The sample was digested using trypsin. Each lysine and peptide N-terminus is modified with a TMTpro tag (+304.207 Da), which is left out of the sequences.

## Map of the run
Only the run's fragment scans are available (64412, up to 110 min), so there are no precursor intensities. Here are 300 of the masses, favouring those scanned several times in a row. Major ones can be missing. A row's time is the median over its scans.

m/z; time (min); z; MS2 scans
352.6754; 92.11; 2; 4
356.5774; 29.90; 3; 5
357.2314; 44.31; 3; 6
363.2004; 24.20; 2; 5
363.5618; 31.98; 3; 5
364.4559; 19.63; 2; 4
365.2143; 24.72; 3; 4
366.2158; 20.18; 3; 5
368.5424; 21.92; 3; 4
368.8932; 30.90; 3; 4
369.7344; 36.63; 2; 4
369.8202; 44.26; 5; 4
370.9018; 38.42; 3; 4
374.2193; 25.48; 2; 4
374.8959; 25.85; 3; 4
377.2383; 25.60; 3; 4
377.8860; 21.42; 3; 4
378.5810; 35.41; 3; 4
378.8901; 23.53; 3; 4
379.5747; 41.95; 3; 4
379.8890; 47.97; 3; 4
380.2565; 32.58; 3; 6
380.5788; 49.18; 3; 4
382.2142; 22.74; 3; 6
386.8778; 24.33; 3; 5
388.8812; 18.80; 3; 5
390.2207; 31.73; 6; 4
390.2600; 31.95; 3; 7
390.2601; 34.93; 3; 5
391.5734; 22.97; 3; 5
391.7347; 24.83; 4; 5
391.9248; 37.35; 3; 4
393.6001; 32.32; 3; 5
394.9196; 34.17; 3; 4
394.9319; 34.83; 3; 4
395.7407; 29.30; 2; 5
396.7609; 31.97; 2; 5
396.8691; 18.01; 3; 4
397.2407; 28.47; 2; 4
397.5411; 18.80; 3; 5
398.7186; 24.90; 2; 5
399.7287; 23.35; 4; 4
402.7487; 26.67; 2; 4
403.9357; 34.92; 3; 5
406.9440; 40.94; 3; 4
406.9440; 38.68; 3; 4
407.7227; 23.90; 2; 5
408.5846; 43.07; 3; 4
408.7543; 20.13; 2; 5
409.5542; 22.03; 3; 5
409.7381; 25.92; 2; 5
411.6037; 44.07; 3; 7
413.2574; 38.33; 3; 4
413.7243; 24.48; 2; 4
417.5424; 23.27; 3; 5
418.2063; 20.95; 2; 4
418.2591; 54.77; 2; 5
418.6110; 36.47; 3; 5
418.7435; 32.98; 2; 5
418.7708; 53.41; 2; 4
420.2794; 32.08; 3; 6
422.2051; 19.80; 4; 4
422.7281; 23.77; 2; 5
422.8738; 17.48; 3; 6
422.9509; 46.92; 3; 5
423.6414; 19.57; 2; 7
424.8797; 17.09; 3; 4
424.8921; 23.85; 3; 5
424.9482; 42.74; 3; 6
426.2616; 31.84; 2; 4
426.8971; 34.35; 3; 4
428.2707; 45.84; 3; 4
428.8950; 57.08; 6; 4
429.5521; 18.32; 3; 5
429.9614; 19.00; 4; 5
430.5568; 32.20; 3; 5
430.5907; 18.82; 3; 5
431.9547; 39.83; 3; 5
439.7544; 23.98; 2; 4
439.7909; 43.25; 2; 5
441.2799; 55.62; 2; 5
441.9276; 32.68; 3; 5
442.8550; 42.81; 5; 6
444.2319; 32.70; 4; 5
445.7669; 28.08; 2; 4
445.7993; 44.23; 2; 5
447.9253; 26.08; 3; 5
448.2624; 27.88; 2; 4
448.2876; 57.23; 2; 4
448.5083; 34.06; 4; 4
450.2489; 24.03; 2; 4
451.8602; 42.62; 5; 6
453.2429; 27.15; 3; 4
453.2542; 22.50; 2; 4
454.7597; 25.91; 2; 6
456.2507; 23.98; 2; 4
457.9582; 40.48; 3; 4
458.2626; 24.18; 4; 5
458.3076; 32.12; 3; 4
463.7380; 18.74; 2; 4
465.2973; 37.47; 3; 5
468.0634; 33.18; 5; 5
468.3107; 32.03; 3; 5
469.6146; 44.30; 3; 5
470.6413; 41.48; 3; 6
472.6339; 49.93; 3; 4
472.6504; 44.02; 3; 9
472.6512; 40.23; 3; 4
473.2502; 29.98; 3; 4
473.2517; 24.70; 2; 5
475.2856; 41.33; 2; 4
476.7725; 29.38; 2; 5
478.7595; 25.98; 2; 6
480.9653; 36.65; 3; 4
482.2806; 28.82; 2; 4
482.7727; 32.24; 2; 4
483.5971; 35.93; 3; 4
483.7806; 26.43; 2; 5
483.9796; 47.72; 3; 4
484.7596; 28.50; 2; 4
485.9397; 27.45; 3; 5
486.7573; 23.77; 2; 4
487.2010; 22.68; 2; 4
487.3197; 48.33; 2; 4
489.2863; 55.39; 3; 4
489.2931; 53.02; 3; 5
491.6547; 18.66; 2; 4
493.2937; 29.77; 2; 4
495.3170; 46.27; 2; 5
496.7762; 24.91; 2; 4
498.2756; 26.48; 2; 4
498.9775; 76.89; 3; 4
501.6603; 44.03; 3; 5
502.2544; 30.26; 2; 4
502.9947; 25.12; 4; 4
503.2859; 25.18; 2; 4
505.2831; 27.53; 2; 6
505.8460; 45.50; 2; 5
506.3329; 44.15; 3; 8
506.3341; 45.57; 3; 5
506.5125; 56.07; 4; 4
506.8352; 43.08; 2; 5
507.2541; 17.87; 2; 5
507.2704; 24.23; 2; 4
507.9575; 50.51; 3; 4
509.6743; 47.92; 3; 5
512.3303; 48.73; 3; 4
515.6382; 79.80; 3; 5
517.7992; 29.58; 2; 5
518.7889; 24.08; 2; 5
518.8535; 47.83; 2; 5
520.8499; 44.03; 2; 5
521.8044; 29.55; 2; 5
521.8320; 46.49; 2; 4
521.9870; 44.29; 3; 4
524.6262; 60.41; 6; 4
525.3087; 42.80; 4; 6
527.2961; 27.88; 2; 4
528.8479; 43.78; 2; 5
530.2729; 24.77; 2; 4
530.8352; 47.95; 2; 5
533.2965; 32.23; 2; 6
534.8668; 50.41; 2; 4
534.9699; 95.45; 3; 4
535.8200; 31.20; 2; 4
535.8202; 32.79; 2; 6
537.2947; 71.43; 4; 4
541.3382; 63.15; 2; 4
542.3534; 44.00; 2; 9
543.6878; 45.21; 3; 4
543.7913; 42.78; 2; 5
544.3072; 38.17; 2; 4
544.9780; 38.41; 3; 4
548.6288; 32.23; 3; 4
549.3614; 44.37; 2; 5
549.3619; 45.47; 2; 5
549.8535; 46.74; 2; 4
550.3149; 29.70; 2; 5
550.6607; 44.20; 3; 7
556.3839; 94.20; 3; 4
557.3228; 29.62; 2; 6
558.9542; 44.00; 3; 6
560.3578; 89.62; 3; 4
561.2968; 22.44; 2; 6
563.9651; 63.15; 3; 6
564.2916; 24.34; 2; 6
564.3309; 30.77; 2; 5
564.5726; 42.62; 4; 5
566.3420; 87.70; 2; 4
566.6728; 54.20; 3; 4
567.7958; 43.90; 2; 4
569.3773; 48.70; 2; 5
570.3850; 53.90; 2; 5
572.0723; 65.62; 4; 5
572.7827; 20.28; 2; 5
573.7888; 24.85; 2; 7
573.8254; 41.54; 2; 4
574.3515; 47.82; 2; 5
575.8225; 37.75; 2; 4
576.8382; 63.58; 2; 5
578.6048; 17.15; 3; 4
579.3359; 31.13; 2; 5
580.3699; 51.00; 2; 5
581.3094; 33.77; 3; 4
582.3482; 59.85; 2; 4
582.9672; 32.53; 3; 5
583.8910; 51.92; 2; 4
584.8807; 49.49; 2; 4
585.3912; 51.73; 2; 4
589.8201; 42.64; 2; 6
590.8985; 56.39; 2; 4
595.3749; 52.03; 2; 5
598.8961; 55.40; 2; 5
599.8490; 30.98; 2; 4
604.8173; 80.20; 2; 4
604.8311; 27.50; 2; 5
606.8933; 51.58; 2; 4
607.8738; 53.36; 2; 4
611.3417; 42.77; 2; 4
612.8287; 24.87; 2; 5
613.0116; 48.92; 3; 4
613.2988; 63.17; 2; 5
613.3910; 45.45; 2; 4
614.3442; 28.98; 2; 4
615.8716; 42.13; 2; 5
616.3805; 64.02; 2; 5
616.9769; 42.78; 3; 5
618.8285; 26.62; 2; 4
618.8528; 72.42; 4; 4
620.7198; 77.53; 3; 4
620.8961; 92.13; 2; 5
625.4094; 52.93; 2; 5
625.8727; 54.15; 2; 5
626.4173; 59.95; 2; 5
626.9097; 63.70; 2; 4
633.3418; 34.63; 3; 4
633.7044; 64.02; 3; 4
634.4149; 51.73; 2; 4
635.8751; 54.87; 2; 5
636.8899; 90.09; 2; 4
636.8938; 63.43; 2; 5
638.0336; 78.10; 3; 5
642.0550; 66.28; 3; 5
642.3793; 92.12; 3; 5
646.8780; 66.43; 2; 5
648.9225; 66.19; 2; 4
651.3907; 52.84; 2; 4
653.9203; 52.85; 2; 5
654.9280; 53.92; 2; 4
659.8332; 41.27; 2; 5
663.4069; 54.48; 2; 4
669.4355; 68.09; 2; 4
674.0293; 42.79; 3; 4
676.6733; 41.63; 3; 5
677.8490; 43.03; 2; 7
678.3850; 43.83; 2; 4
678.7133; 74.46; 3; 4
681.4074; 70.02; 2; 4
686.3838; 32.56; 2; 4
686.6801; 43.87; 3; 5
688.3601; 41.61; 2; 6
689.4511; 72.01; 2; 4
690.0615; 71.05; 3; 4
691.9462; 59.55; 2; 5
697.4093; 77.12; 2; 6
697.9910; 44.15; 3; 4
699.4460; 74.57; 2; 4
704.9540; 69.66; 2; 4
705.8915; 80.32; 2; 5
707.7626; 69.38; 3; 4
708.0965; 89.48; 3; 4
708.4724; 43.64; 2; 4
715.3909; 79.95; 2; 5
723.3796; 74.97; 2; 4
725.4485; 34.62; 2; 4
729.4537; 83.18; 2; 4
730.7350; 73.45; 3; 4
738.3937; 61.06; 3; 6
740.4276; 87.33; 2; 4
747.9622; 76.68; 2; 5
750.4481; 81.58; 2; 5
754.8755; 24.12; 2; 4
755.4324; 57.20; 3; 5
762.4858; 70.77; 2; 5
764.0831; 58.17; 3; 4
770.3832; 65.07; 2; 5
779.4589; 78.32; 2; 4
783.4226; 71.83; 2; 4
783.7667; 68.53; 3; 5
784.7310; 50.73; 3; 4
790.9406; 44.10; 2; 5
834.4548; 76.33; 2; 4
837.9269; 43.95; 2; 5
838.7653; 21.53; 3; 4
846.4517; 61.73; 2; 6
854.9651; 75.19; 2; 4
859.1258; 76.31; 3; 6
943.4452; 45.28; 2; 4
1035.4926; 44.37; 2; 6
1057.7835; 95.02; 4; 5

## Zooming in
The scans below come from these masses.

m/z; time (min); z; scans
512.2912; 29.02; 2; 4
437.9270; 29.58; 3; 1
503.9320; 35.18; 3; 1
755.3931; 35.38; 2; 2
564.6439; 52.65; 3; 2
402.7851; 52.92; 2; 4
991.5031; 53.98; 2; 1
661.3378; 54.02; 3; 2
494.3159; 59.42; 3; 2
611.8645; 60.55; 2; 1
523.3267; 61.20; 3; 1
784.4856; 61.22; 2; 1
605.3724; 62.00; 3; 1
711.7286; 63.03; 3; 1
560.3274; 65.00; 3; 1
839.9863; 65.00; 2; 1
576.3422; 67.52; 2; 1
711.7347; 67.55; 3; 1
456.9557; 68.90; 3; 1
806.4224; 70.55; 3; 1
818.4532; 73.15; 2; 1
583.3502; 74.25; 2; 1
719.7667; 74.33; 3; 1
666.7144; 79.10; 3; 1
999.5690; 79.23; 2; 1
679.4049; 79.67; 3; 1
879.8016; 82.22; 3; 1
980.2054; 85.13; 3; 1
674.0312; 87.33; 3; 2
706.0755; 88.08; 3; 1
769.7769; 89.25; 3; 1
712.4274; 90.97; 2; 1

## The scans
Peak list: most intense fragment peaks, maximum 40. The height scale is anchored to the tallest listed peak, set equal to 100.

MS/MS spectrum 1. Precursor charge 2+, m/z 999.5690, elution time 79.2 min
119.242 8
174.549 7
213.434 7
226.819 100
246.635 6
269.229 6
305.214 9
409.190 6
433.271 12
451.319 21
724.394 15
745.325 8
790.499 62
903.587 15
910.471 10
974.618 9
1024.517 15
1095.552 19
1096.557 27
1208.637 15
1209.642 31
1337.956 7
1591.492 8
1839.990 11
Proposed peptides: {"QQYWNALPLEK": 0.99}
Peak assignments:
- 451.319: y1
- 790.499: y4
- 903.587: y5
- 974.618: y6
- 433.271: b1
- 724.394: b3
- 910.471: b4
- 1024.517: b5
- 1095.552: b6
- 1208.637: b7
- 305.214: tag ion

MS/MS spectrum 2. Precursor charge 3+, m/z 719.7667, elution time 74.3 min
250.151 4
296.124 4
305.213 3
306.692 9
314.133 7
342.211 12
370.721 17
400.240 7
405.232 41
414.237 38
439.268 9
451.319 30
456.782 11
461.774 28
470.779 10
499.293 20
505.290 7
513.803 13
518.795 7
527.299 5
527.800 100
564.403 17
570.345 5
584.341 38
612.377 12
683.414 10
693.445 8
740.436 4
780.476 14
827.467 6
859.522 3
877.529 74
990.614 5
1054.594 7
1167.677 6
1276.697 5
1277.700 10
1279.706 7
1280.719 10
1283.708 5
Proposed peptides: {"GHIAGSINLLPSEIK": 0.99}
Peak assignments:
- 451.319: y1
- 564.403: y2
- 693.445: y3
- 780.476: y4
- 877.529: y5
- 439.268: y5^2+
- 990.614: y6
- 499.293: b2
- 250.151: b2^2+
- 612.377: b3
- 306.692: b3^2+
- 683.414: b4
- 342.211: b4^2+
- 740.436: b5
- 370.721: b5^2+
- 827.467: b6
- 414.237: b6^2+
- 470.779: b7^2+
- 1054.594: b8
- 527.800: b8^2+
- 1167.677: b9
- 584.341: b9^2+
- 859.522: y5-H2O
- 405.232: b6-H2O^2+
- 461.774: b7-H2O^2+
- 518.795: b8-H2O^2+
- 296.124: PSE-H2O internal
- 314.133: PSE internal
- 305.213: tag ion

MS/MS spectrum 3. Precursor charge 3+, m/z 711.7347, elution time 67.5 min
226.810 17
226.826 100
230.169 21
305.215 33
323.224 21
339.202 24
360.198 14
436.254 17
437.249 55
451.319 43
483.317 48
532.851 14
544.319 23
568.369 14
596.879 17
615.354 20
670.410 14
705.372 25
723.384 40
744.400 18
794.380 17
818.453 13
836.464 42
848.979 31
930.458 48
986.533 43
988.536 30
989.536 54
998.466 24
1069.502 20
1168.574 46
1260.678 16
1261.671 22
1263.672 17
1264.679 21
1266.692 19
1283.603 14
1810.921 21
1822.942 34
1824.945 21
Proposed peptides: {"LKDVAGFGGGADYVR": 0.99}
Peak assignments:
- 437.249: y3
- 794.380: y8
- 998.466: y10
- 1069.502: y11
- 1168.574: y12
- 1283.603: y13
- 483.317: b3^2+
- 532.851: b4^2+
- 568.369: b5^2+
- 596.879: b6^2+
- 670.410: b7^2+
- 848.979: b12^2+
- 305.215: tag ion

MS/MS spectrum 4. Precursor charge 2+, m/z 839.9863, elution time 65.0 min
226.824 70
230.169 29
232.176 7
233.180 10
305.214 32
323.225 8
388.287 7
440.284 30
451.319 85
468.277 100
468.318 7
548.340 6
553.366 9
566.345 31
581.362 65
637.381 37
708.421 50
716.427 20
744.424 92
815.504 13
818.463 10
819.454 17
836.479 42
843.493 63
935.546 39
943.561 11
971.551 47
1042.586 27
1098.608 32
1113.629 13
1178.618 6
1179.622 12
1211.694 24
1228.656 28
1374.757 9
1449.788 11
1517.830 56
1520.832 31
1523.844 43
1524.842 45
Proposed peptides: {"YLYVQAADK": 0.99}
Peak assignments:
- 451.319: y1
- 566.345: y2
- 637.381: y3
- 708.421: y4
- 836.479: y5
- 935.546: y6
- 1098.608: y7
- 1211.694: y8
- 468.277: b1
- 581.362: b2
- 744.424: b3
- 843.493: b4
- 971.551: b5
- 1042.586: b6
- 1113.629: b7
- 1228.656: b8
- 548.340: y2-H2O
- 818.463: y5-H2O
- 819.454: y5-NH3
- 440.284: a1
- 553.366: a2
- 716.427: a3
- 943.561: a5
- 305.214: tag ion

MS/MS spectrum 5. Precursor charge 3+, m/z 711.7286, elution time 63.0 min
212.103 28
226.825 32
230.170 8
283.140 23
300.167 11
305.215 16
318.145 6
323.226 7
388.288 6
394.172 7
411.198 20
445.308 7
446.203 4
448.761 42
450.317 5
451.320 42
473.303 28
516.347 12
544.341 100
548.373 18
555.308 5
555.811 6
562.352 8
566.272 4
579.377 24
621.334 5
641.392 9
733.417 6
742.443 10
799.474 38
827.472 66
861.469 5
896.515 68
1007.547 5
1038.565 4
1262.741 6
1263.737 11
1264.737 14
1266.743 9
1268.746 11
Proposed peptides: {"PAAPWPNAQPGYQK": 0.99}
Peak assignments:
- 451.320: y1
- 579.377: y2
- 742.443: y3
- 896.515: y5
- 448.761: y5^2+
- 473.303: b2
- 544.341: b3
- 641.392: b4
- 827.472: b5
- 1038.565: b7
- 562.352: y2-NH3
- 1007.547: y6-NH3
- 445.308: a2
- 516.347: a3
- 799.474: a5
- 212.103: PN internal
- 283.140: PNA internal
- 318.145: PGY internal
- 411.198: PNAQ internal
- 446.203: QPGY internal
- 566.272: PWPNA internal
- 305.215: tag ion

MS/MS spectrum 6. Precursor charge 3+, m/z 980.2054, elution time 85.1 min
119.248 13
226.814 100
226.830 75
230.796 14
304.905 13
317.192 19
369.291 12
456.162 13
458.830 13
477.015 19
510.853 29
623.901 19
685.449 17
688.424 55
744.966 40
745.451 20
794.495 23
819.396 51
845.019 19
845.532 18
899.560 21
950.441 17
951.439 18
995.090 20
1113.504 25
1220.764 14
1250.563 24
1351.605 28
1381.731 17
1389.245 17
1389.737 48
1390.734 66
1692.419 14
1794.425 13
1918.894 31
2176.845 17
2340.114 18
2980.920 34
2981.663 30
Proposed peptides: {"GLLKPEEIVTHYMPFEEAAR": 0.99}
Peak assignments:
- 317.192: y3
- 819.396: y7
- 950.441: y8
- 1113.504: y9
- 1250.563: y10
- 1351.605: y11
- 1918.894: y16
- 510.853: b4^2+
- 623.901: b6^2+
- 688.424: b7^2+
- 744.966: b8^2+
- 794.495: b9^2+
- 845.019: b10^2+
- 995.090: b12^2+
- 951.439: y16-NH3^2+

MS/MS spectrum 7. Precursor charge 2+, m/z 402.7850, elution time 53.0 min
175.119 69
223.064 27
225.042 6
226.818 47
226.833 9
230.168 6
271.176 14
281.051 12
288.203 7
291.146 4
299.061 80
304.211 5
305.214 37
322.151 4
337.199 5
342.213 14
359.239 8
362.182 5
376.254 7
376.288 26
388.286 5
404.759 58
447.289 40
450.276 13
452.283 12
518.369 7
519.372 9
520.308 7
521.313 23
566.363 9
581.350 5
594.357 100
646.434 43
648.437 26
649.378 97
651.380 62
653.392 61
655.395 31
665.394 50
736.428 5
Proposed peptides: unassigned

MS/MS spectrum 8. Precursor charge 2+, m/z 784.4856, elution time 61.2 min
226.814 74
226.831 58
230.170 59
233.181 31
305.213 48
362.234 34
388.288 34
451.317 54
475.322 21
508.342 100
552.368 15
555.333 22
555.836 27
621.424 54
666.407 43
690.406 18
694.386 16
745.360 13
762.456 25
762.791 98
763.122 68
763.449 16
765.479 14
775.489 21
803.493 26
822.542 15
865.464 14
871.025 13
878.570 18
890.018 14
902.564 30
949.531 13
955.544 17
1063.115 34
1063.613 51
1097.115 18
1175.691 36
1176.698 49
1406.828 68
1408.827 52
Proposed peptides: {"GLGGTLVNTK": 0.99}
Peak assignments:
- 451.317: y1
- 552.368: y2
- 666.407: y3
- 765.479: y4
- 878.570: y5
- 362.234: b1
- 475.322: b2
- 690.406: b5
- 803.493: b6
- 902.564: b7
- 775.489: parent-H2O^2+
- 305.213: tag ion

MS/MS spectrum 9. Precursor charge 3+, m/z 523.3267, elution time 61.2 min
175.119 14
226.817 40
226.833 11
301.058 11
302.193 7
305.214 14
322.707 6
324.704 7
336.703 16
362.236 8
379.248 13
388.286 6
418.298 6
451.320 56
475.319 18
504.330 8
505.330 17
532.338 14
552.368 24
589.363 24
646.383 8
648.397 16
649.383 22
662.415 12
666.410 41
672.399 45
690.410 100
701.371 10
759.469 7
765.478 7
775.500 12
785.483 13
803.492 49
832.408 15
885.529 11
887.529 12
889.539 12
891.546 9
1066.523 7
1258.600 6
Same neutral mass as scan 8, in a different charge state and at about the same time. The peaks in common include that scan's b1, b2, b5, b6, y1, y2, y3 and y4.
Proposed peptides: {"GLGGTLVNTK": 0.99}
Peak assignments:
- 451.320: y1
- 552.368: y2
- 666.410: y3
- 765.478: y4
- 362.236: b1
- 475.319: b2
- 532.338: b3
- 589.363: b4
- 690.410: b5
- 803.492: b6
- 648.397: y3-H2O
- 649.383: y3-NH3
- 324.704: y3-H2O^2+
- 672.399: b5-H2O
- 785.483: b6-H2O
- 662.415: a5
- 775.500: a6
- 305.214: tag ion

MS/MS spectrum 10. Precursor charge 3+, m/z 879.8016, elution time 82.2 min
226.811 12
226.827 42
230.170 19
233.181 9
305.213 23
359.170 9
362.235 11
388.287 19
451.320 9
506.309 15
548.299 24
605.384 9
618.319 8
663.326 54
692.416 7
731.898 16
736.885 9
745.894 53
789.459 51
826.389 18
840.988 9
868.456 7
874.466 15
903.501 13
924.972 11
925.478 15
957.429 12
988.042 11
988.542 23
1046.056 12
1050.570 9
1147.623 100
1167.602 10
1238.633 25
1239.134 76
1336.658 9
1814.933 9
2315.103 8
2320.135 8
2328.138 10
Proposed peptides: {"GADDYMTKPFNPSVFIAR": 0.99}
Peak assignments:
- 506.309: y4
- 789.459: y7
- 903.501: y8
- 1050.570: y9
- 1147.623: y10
- 840.988: y12^2+
- 988.042: y14^2+
- 362.235: b1
- 548.299: b3
- 663.326: b4
- 826.389: b5
- 957.429: b6
- 745.894: b8^2+
- 924.972: b11^2+
- 736.885: b8-H2O^2+
- 359.170: PFN internal
- 305.213: tag ion
- 925.478: b11^2+ 13C
- 988.542: y14^2+ 13C

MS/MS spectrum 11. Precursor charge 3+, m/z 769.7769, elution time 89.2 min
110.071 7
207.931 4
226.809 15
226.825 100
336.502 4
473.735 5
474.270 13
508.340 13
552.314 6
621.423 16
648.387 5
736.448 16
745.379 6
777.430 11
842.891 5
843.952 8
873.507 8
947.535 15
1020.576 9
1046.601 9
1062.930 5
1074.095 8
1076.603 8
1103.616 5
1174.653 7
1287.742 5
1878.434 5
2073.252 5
Proposed peptides: {"TLEELGVGALFHDIGK": 0.99}
Peak assignments:
- 508.340: y2
- 621.423: y3
- 736.448: y4
- 873.507: y5
- 1020.576: y6
- 648.387: b3
- 777.430: b4
- 947.535: b6
- 1046.601: b7
- 1103.616: b8
- 1174.653: b9
- 1287.742: b10
- 843.952: b13^2+
- 110.071: imm H

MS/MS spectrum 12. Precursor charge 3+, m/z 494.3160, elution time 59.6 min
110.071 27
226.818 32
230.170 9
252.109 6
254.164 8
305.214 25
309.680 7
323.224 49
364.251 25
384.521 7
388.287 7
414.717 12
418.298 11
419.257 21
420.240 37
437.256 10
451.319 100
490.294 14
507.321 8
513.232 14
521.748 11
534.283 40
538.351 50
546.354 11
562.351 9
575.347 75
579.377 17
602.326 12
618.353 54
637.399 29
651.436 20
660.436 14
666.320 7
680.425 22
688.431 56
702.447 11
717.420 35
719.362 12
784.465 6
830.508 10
Proposed peptides: {"NAQVLISK": 0.99}
Peak assignments:
- 451.319: y1
- 538.351: y2
- 651.436: y3
- 419.257: b1
- 490.294: b2
- 618.353: b3
- 717.420: b4
- 830.508: b5
- 305.214: tag ion

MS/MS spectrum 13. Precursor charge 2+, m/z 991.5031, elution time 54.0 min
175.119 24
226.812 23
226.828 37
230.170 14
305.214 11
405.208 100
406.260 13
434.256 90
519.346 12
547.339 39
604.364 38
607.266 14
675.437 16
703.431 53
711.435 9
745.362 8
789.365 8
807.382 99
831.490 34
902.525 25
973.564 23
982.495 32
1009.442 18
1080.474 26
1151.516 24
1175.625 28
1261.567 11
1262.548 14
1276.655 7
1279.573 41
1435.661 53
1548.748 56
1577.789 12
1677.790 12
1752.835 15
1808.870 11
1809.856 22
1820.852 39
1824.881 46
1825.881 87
Proposed peptides: {"ELGVQAASDTVSDTER": 0.99}
Peak assignments:
- 175.119: y1
- 405.208: y3
- 607.266: y5
- 807.382: y7
- 1009.442: y9
- 1080.474: y10
- 1151.516: y11
- 1279.573: y12
- 1435.661: y14
- 1548.748: y15
- 434.256: b1
- 547.339: b2
- 604.364: b3
- 703.431: b4
- 831.490: b5
- 902.525: b6
- 973.564: b7
- 1175.625: b9
- 1276.655: b10
- 1577.789: b13
- 789.365: y7-H2O
- 1261.567: y12-H2O
- 1262.548: y12-NH3
- 406.260: a1
- 519.346: a2
- 675.437: a4
- 982.495: parent-H2O^2+
- 305.214: tag ion

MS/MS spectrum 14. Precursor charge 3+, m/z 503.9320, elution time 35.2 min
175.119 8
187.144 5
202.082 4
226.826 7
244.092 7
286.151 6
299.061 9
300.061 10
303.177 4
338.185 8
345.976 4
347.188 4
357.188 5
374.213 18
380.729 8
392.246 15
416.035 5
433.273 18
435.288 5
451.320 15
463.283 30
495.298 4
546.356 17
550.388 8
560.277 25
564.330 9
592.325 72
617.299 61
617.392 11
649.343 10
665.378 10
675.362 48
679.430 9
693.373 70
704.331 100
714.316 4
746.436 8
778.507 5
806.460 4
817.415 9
Proposed peptides: {"SAETLSGGEAQR": 0.99}
Peak assignments:
- 175.119: y1
- 303.177: y2
- 374.213: y3
- 560.277: y5
- 617.299: y6
- 704.331: y7
- 817.415: y8
- 392.246: b1
- 463.283: b2
- 592.325: b3
- 693.373: b4
- 806.460: b5
- 286.151: y2-NH3
- 357.188: y3-NH3
- 675.362: b4-H2O
- 435.288: a2
- 564.330: a3
- 665.378: a4
- 202.082: SGG internal
- 244.092: GGE internal

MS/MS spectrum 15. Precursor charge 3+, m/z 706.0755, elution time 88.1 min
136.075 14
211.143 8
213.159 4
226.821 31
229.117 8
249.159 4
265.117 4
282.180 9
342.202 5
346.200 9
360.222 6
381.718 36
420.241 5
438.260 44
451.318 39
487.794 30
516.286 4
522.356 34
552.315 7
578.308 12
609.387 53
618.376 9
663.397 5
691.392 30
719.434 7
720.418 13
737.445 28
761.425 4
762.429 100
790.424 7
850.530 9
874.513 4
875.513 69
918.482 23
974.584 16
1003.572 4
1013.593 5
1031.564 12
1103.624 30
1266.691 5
Proposed peptides: {"DTGLALVEYLQSAK": 0.99}
Peak assignments:
- 451.318: y1
- 522.356: y2
- 609.387: y3
- 737.445: y4
- 850.530: y5
- 1013.593: y6
- 420.241: b1
- 578.308: b3
- 691.392: b4
- 762.429: b5
- 875.513: b6
- 974.584: b7
- 1103.624: b8
- 1266.691: b9
- 719.434: y4-H2O
- 720.418: y4-NH3
- 360.222: y4-H2O^2+
- 663.397: a4
- 213.159: LV internal
- 229.117: VE internal
- 342.202: LVE internal
- 136.075: imm Y

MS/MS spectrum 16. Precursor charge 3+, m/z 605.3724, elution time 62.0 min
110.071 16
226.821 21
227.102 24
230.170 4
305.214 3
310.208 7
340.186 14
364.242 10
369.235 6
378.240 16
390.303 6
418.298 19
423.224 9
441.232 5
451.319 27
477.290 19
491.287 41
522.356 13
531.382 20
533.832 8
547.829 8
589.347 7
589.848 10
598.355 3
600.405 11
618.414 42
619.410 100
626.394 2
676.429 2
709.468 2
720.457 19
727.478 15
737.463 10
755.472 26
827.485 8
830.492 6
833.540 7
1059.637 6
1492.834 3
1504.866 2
Proposed peptides: {"ILSHPELTPAK": 0.99}
Peak assignments:
- 451.319: y1
- 522.356: y2
- 619.410: y3
- 310.208: y3^2+
- 720.457: y4
- 833.540: y5
- 1059.637: y7
- 418.298: b1
- 531.382: b2
- 618.414: b3
- 755.472: b4
- 378.240: b4^2+
- 491.287: b6^2+
- 547.829: b7^2+
- 598.355: b8^2+
- 589.848: y8-H2O^2+
- 600.405: b3-H2O
- 737.463: b4-H2O
- 369.235: b4-H2O^2+
- 589.347: b8-H2O^2+
- 390.303: a1
- 727.478: a4
- 227.102: PE internal
- 340.186: PEL internal
- 441.232: PELT internal
- 110.071: imm H
- 305.214: tag ion

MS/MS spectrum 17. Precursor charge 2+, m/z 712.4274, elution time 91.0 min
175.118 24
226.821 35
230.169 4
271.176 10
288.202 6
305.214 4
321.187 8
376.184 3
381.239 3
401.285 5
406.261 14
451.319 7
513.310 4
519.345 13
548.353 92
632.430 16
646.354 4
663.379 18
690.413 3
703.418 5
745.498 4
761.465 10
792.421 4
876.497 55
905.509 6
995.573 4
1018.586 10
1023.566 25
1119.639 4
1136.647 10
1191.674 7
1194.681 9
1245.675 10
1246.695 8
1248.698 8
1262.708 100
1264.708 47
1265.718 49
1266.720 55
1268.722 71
Proposed peptides: {"TLLEDFILR": 0.99}
Peak assignments:
- 175.118: y1
- 288.202: y2
- 401.285: y3
- 548.353: y4
- 663.379: y5
- 792.421: y6
- 905.509: y7
- 1018.586: y8
- 406.261: b1
- 519.345: b2
- 632.430: b3
- 761.465: b4
- 876.497: b5
- 1023.566: b6
- 1136.647: b7
- 271.176: y2-NH3
- 646.354: y5-NH3
- 995.573: a6
- 703.418: parent-H2O^2+
- 376.184: DFI internal
- 305.214: tag ion

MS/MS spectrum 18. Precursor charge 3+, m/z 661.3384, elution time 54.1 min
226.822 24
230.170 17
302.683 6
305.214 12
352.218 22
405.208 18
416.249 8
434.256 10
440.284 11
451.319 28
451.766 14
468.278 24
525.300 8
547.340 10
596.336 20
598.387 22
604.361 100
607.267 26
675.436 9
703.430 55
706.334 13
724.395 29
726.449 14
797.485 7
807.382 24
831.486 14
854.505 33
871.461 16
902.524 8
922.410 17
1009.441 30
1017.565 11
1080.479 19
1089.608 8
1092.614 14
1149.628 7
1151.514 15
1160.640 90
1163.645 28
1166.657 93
The same neutral mass as scan 13, at another charge and at about the same time. The peaks in common include scan 13's b5, b6, y3, y5, y7, y9, y10 and y11.
Proposed peptides: {"ELGVQAASDTVSDTER": 0.99}
Peak assignments:
- 405.208: y3
- 607.267: y5
- 706.334: y6
- 807.382: y7
- 922.410: y8
- 1009.441: y9
- 1080.479: y10
- 1151.514: y11
- 434.256: b1
- 547.340: b2
- 604.361: b3
- 703.430: b4
- 831.486: b5
- 902.524: b6
- 675.436: a4
- 305.214: tag ion

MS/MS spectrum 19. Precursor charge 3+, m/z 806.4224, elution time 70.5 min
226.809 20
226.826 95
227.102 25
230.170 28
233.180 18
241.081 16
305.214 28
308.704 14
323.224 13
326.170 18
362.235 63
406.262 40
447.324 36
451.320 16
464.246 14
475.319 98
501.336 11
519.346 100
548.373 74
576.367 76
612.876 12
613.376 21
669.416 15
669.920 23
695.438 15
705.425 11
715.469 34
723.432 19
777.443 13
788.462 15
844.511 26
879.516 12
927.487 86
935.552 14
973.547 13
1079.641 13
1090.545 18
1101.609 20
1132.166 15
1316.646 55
Proposed peptides: {"TIPVEEQPEYPGNLELER": 0.90}
Peak assignments:
- 927.487: y8
- 464.246: y8^2+
- 1090.545: y9
- 1316.646: y11
- 406.262: b1
- 519.346: b2
- 715.469: b4
- 844.511: b5
- 973.547: b6
- 1101.609: b7
- 501.336: b2-H2O
- 326.170: PVE internal
- 305.214: tag ion

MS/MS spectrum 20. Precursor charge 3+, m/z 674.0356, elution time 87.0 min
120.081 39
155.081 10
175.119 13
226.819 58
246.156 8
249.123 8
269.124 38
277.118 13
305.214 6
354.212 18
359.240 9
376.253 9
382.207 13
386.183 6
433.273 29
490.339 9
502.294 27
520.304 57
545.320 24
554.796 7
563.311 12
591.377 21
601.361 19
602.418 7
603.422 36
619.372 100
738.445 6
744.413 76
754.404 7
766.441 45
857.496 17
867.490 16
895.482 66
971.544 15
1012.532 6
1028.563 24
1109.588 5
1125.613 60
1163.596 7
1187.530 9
Proposed peptides: {"QSVFEPGNIAQWIAR": 0.99}
Peak assignments:
- 175.119: y1
- 246.156: y2
- 359.240: y3
- 545.320: y4
- 744.413: y6
- 857.496: y7
- 971.544: y8
- 1028.563: y9
- 1125.613: y10
- 563.311: y10^2+
- 433.273: b1
- 520.304: b2
- 619.372: b3
- 766.441: b4
- 895.482: b5
- 1163.596: b8
- 554.796: y10-NH3^2+
- 502.294: b2-H2O
- 601.361: b3-H2O
- 591.377: a3
- 738.445: a4
- 867.490: a5
- 155.081: PG internal
- 249.123: FE-CO internal
- 269.124: PGN internal
- 277.118: FE internal
- 382.207: PGNI internal
- 386.183: AQW internal
- 120.081: imm F
- 305.214: tag ion

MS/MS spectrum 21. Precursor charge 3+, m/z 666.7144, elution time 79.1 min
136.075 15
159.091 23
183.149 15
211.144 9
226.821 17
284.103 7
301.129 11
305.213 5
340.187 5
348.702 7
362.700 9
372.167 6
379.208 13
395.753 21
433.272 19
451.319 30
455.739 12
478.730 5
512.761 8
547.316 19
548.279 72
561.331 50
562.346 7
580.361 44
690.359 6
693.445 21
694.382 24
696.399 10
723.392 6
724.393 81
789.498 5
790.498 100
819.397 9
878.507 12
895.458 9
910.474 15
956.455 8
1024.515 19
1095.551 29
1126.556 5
The same neutral mass as scan 1, at another charge and at about the same time. Recurring here: that scan's b1, b3, b4, b5, b6, y1 and y4.
Proposed peptides: {"QQYWNALPLEK": 0.99}
Peak assignments:
- 451.319: y1
- 580.361: y2
- 693.445: y3
- 790.498: y4
- 395.753: y4^2+
- 433.272: b1
- 561.331: b2
- 724.393: b3
- 910.474: b4
- 1024.515: b5
- 1095.551: b6
- 562.346: y2-H2O
- 696.399: a3
- 183.149: LP-CO internal
- 211.144: LP internal
- 301.129: WN internal
- 340.187: PLE internal
- 372.167: WNA internal
- 136.075: imm Y
- 159.091: imm W
- 305.213: tag ion

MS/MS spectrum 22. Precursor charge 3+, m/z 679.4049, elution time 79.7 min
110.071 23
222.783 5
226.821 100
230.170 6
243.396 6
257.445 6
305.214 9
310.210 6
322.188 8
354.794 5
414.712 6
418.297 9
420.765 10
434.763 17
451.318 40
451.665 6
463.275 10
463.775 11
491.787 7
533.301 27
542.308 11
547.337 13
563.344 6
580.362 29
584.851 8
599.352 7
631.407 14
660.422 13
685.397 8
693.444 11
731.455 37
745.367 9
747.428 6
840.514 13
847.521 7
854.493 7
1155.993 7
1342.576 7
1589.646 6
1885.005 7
Proposed peptides: {"LELAHGGTLFLEK": 0.99}
Peak assignments:
- 451.318: y1
- 580.362: y2
- 693.444: y3
- 840.514: y4
- 420.765: y4^2+
- 584.851: y8^2+
- 418.297: b1
- 547.337: b2
- 660.422: b3
- 731.455: b4
- 434.763: b5^2+
- 463.275: b6^2+
- 491.787: b7^2+
- 542.308: b8^2+
- 563.344: y2-NH3
- 533.301: b8-H2O^2+
- 322.188: LAH internal
- 110.071: imm H
- 305.214: tag ion
- 463.775: b6^2+ 13C

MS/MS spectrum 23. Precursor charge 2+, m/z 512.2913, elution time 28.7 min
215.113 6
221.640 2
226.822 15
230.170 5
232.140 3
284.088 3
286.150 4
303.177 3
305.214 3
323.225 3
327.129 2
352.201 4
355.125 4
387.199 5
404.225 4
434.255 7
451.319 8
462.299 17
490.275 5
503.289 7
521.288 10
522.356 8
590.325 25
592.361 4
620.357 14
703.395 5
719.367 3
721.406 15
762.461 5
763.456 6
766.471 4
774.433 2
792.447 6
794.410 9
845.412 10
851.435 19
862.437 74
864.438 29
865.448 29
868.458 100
Proposed peptides: {"ESVTAGR": 0.99}
Peak assignments:
- 232.140: y2
- 303.177: y3
- 404.225: y4
- 503.289: y5
- 590.325: y6
- 434.255: b1
- 521.288: b2
- 620.357: b3
- 721.406: b4
- 792.447: b5
- 215.113: y2-NH3
- 286.150: y3-NH3
- 387.199: y4-NH3
- 703.395: b4-H2O
- 774.433: b5-H2O
- 592.361: a3
- 305.214: tag ion

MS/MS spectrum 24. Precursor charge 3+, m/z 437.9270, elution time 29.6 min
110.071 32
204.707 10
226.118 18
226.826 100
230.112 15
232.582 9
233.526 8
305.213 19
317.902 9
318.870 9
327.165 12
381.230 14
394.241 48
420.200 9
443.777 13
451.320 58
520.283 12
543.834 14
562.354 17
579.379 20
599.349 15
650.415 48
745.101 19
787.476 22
Proposed peptides: unassigned

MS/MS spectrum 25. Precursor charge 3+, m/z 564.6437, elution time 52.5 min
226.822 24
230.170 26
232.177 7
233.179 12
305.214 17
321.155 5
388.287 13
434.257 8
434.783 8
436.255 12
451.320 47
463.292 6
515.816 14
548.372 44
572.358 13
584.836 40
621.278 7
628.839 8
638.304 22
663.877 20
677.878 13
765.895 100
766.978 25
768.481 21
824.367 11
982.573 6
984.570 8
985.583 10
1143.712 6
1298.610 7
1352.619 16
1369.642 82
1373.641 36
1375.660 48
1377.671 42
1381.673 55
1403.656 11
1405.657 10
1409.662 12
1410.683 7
Proposed peptides: {"MKGENWYR": 0.99}
Peak assignments:
- 638.304: y4
- 824.367: y6
- 628.839: y7^2+
- 436.255: b1
- 434.783: b2^2+
- 463.292: b3^2+
- 584.836: b5^2+
- 677.878: b6^2+
- 321.155: y2-NH3
- 621.278: y4-NH3
- 305.214: tag ion

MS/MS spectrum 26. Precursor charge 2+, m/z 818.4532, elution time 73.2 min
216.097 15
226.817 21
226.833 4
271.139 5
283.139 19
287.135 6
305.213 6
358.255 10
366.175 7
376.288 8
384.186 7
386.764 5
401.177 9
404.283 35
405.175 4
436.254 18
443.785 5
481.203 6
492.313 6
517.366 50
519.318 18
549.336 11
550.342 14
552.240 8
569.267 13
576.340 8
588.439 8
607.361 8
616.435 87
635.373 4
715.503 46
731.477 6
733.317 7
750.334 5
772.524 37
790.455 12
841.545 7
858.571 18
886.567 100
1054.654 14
Proposed peptides: {"VLVVGNPANTNAY": 0.99}
Peak assignments:
- 750.334: y7
- 404.283: b1
- 517.366: b2
- 616.435: b3
- 715.503: b4
- 772.524: b5
- 886.567: b6
- 1054.654: b8
- 733.317: y7-NH3
- 376.288: a1
- 588.439: a3
- 858.571: a6
- 216.097: NT internal
- 271.139: VGN internal
- 283.139: NPA internal
- 287.135: ANT internal
- 384.186: PANT internal
- 401.177: ANTN internal
- 569.267: PANTNA internal
- 305.213: tag ion

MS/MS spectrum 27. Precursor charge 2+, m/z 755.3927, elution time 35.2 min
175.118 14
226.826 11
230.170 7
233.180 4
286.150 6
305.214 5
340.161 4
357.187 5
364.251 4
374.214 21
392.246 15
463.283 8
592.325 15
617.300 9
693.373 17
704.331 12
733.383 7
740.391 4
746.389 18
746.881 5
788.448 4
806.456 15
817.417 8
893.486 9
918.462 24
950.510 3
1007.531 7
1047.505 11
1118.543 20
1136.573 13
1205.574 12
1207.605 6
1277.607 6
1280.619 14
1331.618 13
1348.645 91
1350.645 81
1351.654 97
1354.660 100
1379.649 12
The same neutral mass as scan 14, at another charge and at about the same time. Recurring here: that scan's b3, b4, b5, y1, y3, y6, y7 and y8.
Proposed peptides: {"SAETLSGGEAQR": 0.99}
Peak assignments:
- 175.118: y1
- 374.214: y3
- 617.300: y6
- 704.331: y7
- 817.417: y8
- 918.462: y9
- 1047.505: y10
- 1118.543: y11
- 392.246: b1
- 463.283: b2
- 592.325: b3
- 693.373: b4
- 806.456: b5
- 893.486: b6
- 950.510: b7
- 1007.531: b8
- 1136.573: b9
- 1207.605: b10
- 286.150: y2-NH3
- 357.187: y3-NH3
- 788.448: b5-H2O
- 364.251: a1
- 746.389: parent-H2O^2+
- 746.881: parent-NH3^2+
- 305.214: tag ion

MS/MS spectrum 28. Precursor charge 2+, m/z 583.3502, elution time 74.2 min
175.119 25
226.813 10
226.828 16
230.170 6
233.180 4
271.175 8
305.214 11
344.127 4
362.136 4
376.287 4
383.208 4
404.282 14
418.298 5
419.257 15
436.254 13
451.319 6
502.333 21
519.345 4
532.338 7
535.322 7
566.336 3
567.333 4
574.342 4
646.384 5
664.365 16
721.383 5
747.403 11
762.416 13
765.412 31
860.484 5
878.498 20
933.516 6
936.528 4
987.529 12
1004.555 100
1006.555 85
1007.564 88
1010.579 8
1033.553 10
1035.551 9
Proposed peptides: {"VMETLLR": 0.99}
Peak assignments:
- 175.119: y1
- 502.333: y4
- 762.416: y6
- 404.282: b1
- 535.322: b2
- 664.365: b3
- 765.412: b4
- 878.498: b5
- 271.175: y2-NH3
- 747.403: b4-H2O
- 860.484: b5-H2O
- 376.287: a1
- 574.342: parent-H2O^2+
- 344.127: MET-H2O internal
- 362.136: MET internal
- 305.214: tag ion

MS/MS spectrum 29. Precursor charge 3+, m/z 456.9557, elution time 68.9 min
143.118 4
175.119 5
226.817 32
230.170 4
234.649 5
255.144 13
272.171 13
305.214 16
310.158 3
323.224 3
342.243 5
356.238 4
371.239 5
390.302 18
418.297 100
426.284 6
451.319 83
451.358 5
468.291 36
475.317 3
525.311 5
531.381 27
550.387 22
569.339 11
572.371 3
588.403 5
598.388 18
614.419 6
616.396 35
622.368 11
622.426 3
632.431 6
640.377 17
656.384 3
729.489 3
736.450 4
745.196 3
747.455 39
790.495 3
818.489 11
Proposed peptides: {"IPTIATPVPR": 0.99}
Peak assignments:
- 175.119: y1
- 272.171: y2
- 371.239: y3
- 468.291: y4
- 234.649: y4^2+
- 569.339: y5
- 640.377: y6
- 418.297: b1
- 616.396: b3
- 255.144: y2-NH3
- 622.368: y6-H2O
- 598.388: b3-H2O
- 390.302: a1
- 588.403: a3
- 305.214: tag ion

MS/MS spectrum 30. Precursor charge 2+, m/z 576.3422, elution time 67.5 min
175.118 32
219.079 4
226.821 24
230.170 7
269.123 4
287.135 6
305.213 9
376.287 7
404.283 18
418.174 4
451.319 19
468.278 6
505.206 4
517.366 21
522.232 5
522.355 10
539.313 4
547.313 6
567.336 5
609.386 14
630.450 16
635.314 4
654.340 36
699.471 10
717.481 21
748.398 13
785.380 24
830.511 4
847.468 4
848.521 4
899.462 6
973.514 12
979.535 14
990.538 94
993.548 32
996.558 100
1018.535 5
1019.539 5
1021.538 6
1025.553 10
Proposed peptides: {"VLLSMER": 0.99}
Peak assignments:
- 175.118: y1
- 522.232: y4
- 635.314: y5
- 748.398: y6
- 404.283: b1
- 517.366: b2
- 630.450: b3
- 717.481: b4
- 848.521: b5
- 287.135: y2-NH3
- 418.174: y3-NH3
- 505.206: y4-NH3
- 699.471: b4-H2O
- 830.511: b5-H2O
- 376.287: a1
- 567.336: parent-H2O^2+
- 305.213: tag ion

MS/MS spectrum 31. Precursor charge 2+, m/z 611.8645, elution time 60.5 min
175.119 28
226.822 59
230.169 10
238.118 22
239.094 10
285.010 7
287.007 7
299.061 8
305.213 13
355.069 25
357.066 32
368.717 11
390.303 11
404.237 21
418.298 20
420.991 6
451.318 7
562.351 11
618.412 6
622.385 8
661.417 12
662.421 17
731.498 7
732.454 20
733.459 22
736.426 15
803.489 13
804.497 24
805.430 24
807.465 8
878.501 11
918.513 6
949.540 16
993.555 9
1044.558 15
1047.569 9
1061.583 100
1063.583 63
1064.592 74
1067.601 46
Proposed peptides: {"IGFNAAAVR": 0.99}
Peak assignments:
- 175.119: y1
- 805.430: y8
- 418.298: b1
- 622.385: b3
- 736.426: b4
- 807.465: b5
- 878.501: b6
- 949.540: b7
- 390.303: a1
- 305.213: tag ion

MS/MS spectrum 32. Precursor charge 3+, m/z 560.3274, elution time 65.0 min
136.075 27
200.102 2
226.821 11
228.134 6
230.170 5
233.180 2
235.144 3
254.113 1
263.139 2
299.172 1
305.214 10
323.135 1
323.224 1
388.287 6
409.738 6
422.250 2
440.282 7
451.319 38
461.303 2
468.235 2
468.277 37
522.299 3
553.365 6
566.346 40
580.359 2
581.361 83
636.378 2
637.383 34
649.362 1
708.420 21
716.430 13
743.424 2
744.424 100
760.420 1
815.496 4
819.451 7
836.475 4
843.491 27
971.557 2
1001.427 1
The same neutral mass as scan 4, at another charge and at about the same time. The peaks in common include that scan's b3, b4, b5, y1, y2, y3, y4 and y5.
Proposed peptides: {"YLYVQAADK": 0.99}
Peak assignments:
- 451.319: y1
- 566.346: y2
- 637.383: y3
- 708.420: y4
- 836.475: y5
- 468.277: b1
- 581.361: b2
- 744.424: b3
- 843.491: b4
- 971.557: b5
- 819.451: y5-NH3
- 409.738: y5-H2O^2+
- 440.282: a1
- 553.365: a2
- 716.430: a3
- 815.496: a4
- 200.102: QA internal
- 228.134: VQ internal
- 235.144: YV-CO internal
- 263.139: YV internal
- 299.172: VQA internal
- 136.075: imm Y
- 305.214: tag ion

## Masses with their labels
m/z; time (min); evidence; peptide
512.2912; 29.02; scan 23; ESVTAGR
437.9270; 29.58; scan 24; no label
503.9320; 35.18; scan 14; SAETLSGGEAQR
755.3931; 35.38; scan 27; SAETLSGGEAQR
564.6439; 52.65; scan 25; MKGENWYR
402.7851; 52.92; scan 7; no label
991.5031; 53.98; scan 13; ELGVQAASDTVSDTER
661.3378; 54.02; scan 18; ELGVQAASDTVSDTER
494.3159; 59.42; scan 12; NAQVLISK
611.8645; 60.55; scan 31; IGFNAAAVR
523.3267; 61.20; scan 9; GLGGTLVNTK
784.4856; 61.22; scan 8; GLGGTLVNTK
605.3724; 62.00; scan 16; ILSHPELTPAK
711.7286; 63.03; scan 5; PAAPWPNAQPGYQK
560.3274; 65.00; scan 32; YLYVQAADK
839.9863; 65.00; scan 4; YLYVQAADK
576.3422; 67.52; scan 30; VLLSMER
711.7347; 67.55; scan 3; LKDVAGFGGGADYVR
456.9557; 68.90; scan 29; IPTIATPVPR
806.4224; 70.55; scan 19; TIPVEEQPEYPGNLELER
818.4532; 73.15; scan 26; VLVVGNPANTNAY
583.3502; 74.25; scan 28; VMETLLR
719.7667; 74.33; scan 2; GHIAGSINLLPSEIK
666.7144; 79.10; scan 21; QQYWNALPLEK
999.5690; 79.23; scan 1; QQYWNALPLEK
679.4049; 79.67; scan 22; LELAHGGTLFLEK
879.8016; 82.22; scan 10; GADDYMTKPFNPSVFIAR
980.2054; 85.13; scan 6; GLLKPEEIVTHYMPFEEAAR
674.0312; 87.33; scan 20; QSVFEPGNIAQWIAR
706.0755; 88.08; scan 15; DTGLALVEYLQSAK
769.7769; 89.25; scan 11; TLEELGVGALFHDIGK
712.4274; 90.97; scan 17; TLLEDFILR